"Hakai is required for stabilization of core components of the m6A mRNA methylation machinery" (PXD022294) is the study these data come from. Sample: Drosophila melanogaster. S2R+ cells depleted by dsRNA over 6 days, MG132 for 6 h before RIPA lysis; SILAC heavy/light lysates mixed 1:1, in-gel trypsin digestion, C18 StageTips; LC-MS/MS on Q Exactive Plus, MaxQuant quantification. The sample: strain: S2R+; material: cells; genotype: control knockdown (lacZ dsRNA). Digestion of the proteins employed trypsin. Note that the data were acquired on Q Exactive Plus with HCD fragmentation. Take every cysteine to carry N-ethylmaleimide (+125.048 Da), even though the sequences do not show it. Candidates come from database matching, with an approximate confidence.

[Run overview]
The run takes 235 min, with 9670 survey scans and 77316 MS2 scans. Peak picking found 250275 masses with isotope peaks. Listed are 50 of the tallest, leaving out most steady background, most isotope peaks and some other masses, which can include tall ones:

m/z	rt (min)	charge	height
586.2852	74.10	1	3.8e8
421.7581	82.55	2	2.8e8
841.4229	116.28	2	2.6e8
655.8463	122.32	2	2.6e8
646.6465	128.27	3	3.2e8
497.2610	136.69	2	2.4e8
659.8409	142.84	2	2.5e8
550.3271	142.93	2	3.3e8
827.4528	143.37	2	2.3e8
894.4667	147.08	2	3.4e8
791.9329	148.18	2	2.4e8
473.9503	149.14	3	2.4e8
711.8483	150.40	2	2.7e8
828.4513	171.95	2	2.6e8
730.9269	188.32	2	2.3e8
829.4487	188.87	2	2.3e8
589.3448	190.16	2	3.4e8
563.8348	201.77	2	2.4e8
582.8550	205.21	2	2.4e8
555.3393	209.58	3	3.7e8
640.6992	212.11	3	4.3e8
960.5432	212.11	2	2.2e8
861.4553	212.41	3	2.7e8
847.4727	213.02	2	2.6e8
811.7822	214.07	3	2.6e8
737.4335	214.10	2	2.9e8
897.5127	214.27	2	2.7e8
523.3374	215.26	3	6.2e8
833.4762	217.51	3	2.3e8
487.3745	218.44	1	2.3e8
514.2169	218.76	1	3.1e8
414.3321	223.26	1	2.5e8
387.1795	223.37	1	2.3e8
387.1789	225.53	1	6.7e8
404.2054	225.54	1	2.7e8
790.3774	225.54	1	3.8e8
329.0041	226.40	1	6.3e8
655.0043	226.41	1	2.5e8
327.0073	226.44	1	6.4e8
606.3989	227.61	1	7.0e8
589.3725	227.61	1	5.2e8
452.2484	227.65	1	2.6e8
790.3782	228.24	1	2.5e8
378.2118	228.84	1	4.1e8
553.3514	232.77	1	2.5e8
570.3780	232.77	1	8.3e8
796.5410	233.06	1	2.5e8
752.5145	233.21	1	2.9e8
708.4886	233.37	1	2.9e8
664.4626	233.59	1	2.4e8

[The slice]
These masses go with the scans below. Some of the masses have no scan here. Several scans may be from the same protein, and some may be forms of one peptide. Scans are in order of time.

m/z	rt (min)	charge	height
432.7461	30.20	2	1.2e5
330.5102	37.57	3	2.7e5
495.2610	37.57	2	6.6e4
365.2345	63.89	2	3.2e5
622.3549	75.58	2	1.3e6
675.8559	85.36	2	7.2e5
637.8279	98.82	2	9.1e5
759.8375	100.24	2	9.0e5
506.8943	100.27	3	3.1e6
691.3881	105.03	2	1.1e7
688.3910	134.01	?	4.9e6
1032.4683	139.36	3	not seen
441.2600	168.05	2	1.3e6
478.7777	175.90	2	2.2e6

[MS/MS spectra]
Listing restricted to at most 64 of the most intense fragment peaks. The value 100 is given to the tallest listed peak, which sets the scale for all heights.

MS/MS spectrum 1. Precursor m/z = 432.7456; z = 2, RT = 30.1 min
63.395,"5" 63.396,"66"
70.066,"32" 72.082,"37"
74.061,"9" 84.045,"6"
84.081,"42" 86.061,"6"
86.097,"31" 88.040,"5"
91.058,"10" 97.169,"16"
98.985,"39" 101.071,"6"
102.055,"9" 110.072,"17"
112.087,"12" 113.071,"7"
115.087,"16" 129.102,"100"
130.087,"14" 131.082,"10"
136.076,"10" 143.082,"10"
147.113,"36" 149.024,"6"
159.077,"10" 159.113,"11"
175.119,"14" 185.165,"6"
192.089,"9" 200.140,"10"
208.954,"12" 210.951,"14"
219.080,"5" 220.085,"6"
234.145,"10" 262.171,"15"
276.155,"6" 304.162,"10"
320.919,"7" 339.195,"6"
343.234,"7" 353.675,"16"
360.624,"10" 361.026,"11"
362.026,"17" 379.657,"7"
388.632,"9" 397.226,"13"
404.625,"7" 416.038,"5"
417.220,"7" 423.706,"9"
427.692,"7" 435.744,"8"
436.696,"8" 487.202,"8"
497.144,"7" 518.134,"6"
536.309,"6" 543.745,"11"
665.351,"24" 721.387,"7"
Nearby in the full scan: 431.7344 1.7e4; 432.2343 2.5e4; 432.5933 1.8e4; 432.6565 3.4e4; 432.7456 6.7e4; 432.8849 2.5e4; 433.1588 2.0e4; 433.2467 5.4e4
Assignment: AKEFIEK
Match probability: 85%
Runners-up: anything else (15%)
Protein: Transcription initiation factor TFIID subunit 5 (Taf5, P49846)
Peak identities: 147.113 y_1 | 276.155 y_2 | 536.309 y_4 | 665.351 y_5 | 397.226 y_6++ | 200.140 b_2 | 129.102 y_1-H2O | 130.087 y_1-NH3 | 84.045 immonium E-H2O | 84.081 immonium K-NH3 | 86.097 immonium L/I | 102.055 immonium E

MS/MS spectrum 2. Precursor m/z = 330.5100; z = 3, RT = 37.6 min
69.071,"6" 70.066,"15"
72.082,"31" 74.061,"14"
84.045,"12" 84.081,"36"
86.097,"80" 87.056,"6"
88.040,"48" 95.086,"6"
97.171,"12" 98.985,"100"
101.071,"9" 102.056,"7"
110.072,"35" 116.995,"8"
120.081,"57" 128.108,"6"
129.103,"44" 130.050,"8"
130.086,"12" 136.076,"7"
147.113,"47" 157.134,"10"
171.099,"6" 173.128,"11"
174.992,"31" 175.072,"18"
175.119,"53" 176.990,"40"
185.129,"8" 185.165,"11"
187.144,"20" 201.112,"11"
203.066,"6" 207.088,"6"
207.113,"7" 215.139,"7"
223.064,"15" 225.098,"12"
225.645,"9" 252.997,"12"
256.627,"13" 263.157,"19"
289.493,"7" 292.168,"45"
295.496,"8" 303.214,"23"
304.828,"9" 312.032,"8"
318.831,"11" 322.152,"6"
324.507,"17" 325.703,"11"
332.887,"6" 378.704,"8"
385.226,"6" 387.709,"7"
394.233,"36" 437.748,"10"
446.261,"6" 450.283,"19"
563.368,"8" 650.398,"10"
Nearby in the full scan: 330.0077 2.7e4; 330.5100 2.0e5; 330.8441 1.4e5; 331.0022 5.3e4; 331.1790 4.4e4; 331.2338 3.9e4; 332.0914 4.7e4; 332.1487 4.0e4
Assignment: DSHSLFKR
Match probability: 99%
Protein: Transcription initiation factor TFIID subunit 5 (Taf5, P49846)
Peak identities: 175.119 y_1 | 303.214 y_2 | 450.283 y_3 | 225.645 y_3++ | 563.368 y_4 | 650.398 y_5 | 325.703 y_5++ | 394.233 y_6++ | 263.157 y_6+++ | 437.748 y_7++ | 292.168 y_7+++ | 203.066 b_2 | 385.226 y_6-H2O++ | 88.040 a_1 | 175.072 a_2 | 324.507 p-H2O+++ | 84.081 immonium K-NH3 | 86.097 immonium L/I | 110.072 immonium H | 120.081 immonium F

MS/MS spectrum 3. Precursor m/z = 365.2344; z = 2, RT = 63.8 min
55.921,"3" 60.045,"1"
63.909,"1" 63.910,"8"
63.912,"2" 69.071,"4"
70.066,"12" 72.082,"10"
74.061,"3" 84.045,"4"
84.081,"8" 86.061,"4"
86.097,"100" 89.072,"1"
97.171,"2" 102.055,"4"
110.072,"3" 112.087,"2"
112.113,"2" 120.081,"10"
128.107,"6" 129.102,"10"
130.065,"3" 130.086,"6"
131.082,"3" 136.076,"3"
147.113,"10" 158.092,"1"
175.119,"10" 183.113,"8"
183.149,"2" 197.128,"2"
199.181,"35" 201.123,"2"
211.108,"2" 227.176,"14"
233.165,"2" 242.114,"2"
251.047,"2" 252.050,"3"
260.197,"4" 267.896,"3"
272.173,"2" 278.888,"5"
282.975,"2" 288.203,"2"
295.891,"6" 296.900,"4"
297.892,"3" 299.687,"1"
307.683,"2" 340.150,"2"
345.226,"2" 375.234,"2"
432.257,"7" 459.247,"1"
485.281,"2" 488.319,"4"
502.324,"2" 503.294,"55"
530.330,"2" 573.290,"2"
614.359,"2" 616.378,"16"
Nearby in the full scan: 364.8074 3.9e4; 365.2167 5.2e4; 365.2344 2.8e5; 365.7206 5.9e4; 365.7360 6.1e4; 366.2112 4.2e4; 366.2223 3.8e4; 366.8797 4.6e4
Assignment: ILASGLR
Match probability: 95%
Protein: Transcription initiation factor TFIID subunit 5 (Taf5, P49846)
Peak identities: 175.119 y_1 | 288.203 y_2 | 345.226 y_3 | 432.257 y_4 | 503.294 y_5 | 616.378 y_6 | 227.176 b_2 | 158.092 y_1-NH3 | 485.281 y_5-H2O | 299.687 y_6-H2O++ | 199.181 a_2 | 60.045 immonium S | 86.097 immonium L/I | 112.087 immonium R-NH3

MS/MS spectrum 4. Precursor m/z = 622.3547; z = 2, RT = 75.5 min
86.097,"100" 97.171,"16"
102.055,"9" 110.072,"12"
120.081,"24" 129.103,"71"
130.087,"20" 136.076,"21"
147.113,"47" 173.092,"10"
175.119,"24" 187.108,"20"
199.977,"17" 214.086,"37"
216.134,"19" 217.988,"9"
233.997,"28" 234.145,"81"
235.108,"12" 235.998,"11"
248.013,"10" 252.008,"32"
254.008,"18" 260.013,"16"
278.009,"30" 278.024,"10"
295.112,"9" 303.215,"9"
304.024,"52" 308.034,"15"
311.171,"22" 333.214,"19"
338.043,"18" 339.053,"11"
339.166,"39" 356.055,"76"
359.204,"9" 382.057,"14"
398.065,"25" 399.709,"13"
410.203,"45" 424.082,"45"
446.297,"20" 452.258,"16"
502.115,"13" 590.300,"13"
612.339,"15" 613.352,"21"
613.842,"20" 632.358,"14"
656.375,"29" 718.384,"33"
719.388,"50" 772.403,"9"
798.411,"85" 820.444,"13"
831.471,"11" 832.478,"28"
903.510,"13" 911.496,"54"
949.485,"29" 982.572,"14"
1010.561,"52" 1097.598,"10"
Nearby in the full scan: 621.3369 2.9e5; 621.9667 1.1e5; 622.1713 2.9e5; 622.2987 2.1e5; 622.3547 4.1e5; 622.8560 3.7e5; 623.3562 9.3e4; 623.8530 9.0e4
Assignment: RQEVVADIVSK
Match probability: 99%
Protein: Transcription initiation factor TFIID subunit 5 (Taf5, P49846)
Peak identities: 147.113 y_1 | 234.145 y_2 | 333.214 y_3 | 446.297 y_4 | 632.358 y_6 | 798.411 b_7 | 399.709 b_7++ | 911.496 b_8 | 1010.561 b_9 | 1097.598 b_10 | 129.103 y_1-H2O | 130.087 y_1-NH3 | 216.134 y_2-H2O | 982.572 a_9 | 613.352 p-H2O++ | 613.842 p-NH3++ | 86.097 immonium L/I | 102.055 immonium E

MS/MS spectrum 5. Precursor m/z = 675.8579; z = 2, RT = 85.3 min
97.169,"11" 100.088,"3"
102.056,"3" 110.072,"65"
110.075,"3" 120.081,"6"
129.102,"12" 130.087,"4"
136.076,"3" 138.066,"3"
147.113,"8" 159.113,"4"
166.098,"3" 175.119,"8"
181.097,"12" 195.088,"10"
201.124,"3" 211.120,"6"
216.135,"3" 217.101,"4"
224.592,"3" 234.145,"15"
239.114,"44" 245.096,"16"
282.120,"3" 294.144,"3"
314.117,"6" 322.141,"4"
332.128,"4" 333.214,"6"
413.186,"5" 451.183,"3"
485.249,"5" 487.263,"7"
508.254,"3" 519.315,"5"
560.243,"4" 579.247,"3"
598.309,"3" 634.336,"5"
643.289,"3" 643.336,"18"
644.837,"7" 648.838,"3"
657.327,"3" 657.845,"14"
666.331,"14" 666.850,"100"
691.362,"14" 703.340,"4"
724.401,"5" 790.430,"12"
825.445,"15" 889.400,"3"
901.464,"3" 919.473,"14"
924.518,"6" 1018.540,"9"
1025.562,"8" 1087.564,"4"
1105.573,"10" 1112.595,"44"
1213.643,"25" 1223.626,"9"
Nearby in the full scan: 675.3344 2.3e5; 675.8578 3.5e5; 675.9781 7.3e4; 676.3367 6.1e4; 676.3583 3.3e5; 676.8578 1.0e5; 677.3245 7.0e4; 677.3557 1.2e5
Assignment: HTSTVTTITFSR
Match probability: 90%
Protein: Transcription initiation factor TFIID subunit 5 (Taf5, P49846)
Peak identities: 175.119 y_1 | 724.401 y_6 | 825.445 y_7 | 924.518 y_8 | 1025.562 y_9 | 1112.595 y_10 | 1213.643 y_11 | 239.114 b_2 | 508.254 b_5-H2O | 211.120 a_2 | 666.850 p-H2O++ | 201.124 internal-TV | 110.072 immonium H | 120.081 immonium F

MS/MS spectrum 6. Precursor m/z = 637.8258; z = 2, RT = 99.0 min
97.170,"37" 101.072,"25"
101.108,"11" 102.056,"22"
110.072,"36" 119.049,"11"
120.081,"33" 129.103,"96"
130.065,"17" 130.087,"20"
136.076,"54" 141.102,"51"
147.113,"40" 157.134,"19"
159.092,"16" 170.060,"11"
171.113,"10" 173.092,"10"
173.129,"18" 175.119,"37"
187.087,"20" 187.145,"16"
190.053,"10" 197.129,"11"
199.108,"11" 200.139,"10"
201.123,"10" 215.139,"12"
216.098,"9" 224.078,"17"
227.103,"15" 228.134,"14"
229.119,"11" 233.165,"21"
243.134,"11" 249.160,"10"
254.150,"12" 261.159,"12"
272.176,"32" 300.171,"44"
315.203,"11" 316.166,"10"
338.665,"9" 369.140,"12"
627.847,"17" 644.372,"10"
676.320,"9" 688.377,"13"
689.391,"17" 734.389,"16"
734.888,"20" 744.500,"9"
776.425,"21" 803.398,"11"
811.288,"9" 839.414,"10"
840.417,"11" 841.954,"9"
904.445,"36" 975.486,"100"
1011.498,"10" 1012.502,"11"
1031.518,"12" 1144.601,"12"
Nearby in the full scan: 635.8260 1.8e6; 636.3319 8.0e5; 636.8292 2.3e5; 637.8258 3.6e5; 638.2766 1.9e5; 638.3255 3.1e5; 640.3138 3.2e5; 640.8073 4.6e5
Assignment: LWATDSNQALR
Match probability: 75%
Runners-up: anything else (25%)
Protein: Transcription initiation factor TFIID subunit 5 (Taf5, P49846), if the peptide is right
Peak identities: 175.119 y_1 | 688.377 y_6 | 803.398 y_7 | 904.445 y_8 | 975.486 y_9 | 300.171 b_2 | 272.176 a_2 | 101.072 immonium Q | 159.092 immonium W

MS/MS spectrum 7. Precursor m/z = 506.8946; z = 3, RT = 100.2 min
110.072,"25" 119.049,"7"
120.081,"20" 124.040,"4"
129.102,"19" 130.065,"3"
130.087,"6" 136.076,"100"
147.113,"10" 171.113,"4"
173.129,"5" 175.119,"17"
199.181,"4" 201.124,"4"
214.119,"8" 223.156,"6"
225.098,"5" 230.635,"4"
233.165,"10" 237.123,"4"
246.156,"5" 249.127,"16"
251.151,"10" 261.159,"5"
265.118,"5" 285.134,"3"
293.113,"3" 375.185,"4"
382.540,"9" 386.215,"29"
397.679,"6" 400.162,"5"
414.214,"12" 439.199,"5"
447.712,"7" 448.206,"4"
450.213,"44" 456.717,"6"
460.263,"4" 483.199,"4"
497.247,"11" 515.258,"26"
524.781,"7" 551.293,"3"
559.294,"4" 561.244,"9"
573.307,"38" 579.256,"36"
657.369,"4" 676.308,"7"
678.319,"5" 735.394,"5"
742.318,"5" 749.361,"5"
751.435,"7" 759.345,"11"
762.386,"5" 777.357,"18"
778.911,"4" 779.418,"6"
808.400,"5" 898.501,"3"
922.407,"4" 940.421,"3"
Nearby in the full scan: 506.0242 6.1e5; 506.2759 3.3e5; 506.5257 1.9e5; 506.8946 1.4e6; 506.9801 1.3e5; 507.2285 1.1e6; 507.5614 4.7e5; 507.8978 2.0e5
Assignment: YLHFDTYEGM(ox)AR
Match probability: 99%
Protein: Transcription initiation factor TFIID subunit 5 (Taf5, P49846)
Peak identities: 175.119 y_1 | 246.156 y_2 | 450.213 y_4 | 579.256 y_5 | 742.318 y_6 | 414.214 b_3 | 676.308 b_5 | 777.357 b_6 | 940.421 b_7 | 515.258 y_5-CH4SO | 561.244 y_5-H2O | 678.319 y_6-CH4SO | 759.345 b_6-H2O | 922.407 b_7-H2O | 386.215 a_3 | 749.361 a_6 | 223.156 internal-LH-CO | 237.123 internal-TY-CO | 251.151 internal-LH | 265.118 internal-TY | 285.134 internal-HF | 293.113 internal-YE | 400.162 internal-HFD | 110.072 immonium H | 120.081 immonium F | 136.076 immonium Y

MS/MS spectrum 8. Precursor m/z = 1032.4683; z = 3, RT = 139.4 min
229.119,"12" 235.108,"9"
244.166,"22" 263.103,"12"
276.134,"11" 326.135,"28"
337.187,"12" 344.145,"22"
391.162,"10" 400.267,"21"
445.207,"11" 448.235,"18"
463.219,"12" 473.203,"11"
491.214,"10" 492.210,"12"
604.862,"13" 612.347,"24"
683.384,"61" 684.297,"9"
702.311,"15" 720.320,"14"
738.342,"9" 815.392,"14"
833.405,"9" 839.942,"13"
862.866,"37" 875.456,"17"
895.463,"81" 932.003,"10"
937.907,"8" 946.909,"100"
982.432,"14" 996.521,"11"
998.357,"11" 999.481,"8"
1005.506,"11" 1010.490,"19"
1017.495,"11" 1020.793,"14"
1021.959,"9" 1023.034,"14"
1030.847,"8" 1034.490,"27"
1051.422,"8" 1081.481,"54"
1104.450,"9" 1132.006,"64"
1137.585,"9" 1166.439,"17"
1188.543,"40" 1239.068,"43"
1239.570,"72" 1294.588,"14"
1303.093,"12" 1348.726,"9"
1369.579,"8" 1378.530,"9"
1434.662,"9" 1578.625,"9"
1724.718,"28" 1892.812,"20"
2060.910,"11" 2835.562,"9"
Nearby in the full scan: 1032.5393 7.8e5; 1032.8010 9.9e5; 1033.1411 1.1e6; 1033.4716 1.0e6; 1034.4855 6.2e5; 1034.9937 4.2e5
Assignment: EVDFQTLTTPAPAPEEEDDDPDAPDRPK
Match probability: 99%
Protein: Transcription initiation factor TFIID subunit 5 (Taf5, P49846)
Peak identities: 244.166 y_2 | 400.267 y_3 | 612.347 y_5 | 683.384 y_6 | 895.463 y_8 | 448.235 y_8++ | 1010.490 y_9 | 1369.579 y_12 | 1724.718 y_15 | 862.866 y_15++ | 1892.812 y_17 | 946.909 y_17++ | 982.432 y_18++ | 2060.910 y_19 | 1081.481 y_20++ | 1132.006 y_21++ | 1188.543 y_22++ | 1239.068 y_23++ | 1303.093 y_24++ | 229.119 b_2 | 344.145 b_3 | 491.214 b_4 | 720.320 b_6 | 833.405 b_7 | 937.907 y_17-H2O++ | 1021.959 y_19-H2O++ | 1294.588 y_24-NH3++ | 326.135 b_3-H2O | 473.203 b_4-H2O | 702.311 b_6-H2O | 815.392 b_7-H2O | 1017.495 b_9-H2O | 463.219 a_4 | 235.108 internal-DF-CO | 263.103 internal-DF | 276.134 internal-FQ | 337.187 internal-PAPA | 391.162 internal-DFQ | 492.210 internal-DFQT | 1239.570 y_23++ iso1

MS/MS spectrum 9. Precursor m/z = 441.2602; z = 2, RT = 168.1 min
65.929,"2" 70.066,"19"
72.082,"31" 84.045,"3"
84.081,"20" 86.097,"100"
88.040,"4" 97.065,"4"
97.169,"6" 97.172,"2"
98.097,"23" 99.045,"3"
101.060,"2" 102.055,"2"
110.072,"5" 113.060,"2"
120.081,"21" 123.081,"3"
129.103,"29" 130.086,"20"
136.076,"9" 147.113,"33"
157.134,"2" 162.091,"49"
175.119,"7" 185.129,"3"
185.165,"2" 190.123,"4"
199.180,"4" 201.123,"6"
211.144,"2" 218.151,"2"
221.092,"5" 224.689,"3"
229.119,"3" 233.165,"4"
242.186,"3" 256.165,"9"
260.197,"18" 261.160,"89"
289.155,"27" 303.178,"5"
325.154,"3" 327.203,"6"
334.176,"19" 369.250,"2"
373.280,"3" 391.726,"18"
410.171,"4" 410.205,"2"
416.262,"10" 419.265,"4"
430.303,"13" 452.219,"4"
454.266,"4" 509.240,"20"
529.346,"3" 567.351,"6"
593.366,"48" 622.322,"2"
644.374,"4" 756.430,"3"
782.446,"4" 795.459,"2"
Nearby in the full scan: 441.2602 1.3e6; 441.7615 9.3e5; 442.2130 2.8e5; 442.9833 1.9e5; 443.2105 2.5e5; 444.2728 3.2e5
Assignment: (+26)-VYYGLLK
Match probability: 85%
Runners-up: anything else (15%)
Protein: Transcription initiation factor TFIID subunit 5 (Taf5, P49846)
Peak identities: 147.113 y_1 | 260.197 y_2 | 373.280 y_3 | 430.303 y_4 | 593.366 y_5 | 756.430 y_6 | 289.155 b_2 | 452.219 b_3 | 509.240 b_4 | 622.322 b_5 | 129.103 y_1-H2O | 130.086 y_1-NH3 | 242.186 y_2-H2O | 98.097 a_1 | 261.160 a_2 | 221.092 internal-YG | 334.176 internal-YGL | 72.082 immonium V | 84.081 immonium K-NH3 | 86.097 immonium L/I | 136.076 immonium Y

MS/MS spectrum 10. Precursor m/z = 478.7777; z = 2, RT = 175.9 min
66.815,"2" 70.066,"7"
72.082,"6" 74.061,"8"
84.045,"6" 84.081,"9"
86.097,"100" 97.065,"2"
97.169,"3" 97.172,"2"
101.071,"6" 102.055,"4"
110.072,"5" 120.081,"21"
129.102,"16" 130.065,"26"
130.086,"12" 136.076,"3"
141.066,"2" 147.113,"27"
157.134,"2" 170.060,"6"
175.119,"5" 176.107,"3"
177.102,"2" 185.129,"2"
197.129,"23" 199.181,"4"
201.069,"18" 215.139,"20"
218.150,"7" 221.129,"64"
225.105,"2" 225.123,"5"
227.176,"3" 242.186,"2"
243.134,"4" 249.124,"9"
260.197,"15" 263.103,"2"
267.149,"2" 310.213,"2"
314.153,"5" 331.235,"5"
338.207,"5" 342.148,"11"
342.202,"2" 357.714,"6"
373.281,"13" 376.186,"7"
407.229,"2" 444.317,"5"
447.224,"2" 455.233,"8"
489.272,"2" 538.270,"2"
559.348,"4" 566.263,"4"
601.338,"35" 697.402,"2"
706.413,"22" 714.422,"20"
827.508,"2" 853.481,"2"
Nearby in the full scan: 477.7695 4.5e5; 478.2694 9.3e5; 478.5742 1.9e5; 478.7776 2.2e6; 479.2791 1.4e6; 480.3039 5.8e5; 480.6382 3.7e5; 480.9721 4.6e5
Assignment: ELLCLLK
Match probability: 50%
Runners-up: EILCIIK (50%)
I/L variants: identical fragment masses.
Protein: Transcription initiation factor TFIID subunit 5 (Taf5, P49846)
Peak identities under the best match: 147.113 y_1 | 260.197 y_2 | 373.281 y_3 | 601.338 y_4 | 714.422 y_5 | 357.714 y_5++ | 827.508 y_6 | 243.134 b_2 | 129.102 y_1-H2O | 130.086 y_1-NH3 | 242.186 y_2-H2O | 697.402 y_5-NH3 | 225.123 b_2-H2O | 338.207 b_3-H2O | 566.263 b_4-H2O | 102.055 a_1 | 215.139 a_2 | 199.181 internal-LL-CO | 227.176 internal-LL | 314.153 internal-LC-CO | 342.148 internal-LC | 455.233 internal-LLC | 84.045 immonium E-H2O | 84.081 immonium K-NH3 | 86.097 immonium L/I

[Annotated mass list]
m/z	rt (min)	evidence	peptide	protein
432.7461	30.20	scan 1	AKEFIEK	Taf5
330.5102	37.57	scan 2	DSHSLFKR	Taf5
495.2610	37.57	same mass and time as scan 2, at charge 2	DSHSLFKR	Taf5
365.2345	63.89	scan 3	ILASGLR	Taf5
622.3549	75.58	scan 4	RQEVVADIVSK	Taf5
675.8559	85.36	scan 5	HTSTVTTITFSR	Taf5
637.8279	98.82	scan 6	LWATDSNQALR (uncertain)	Taf5, if the peptide is right
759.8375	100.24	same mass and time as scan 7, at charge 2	YLHFDTYEGM(ox)AR	Taf5
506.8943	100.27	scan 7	YLHFDTYEGM(ox)AR	Taf5
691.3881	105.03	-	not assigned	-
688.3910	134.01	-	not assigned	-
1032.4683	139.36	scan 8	EVDFQTLTTPAPAPEEEDDDPDAPDRPK	Taf5
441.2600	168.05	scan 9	(+26)-VYYGLLK	Taf5
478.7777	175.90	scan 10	ELLCLLK (I or L uncertain)	Taf5

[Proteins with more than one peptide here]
- Scans 1, 2, 3, 4, 5, 7, 8, 9 and 10: 9 peptides of Transcription initiation factor TFIID subunit 5 (Taf5, P49846). These scans cover residues 22-28, 153-159, 162-168, 214-221, 227-249, 274-308 and 617-628 of its 704 residues. Scan 6 may belong here too.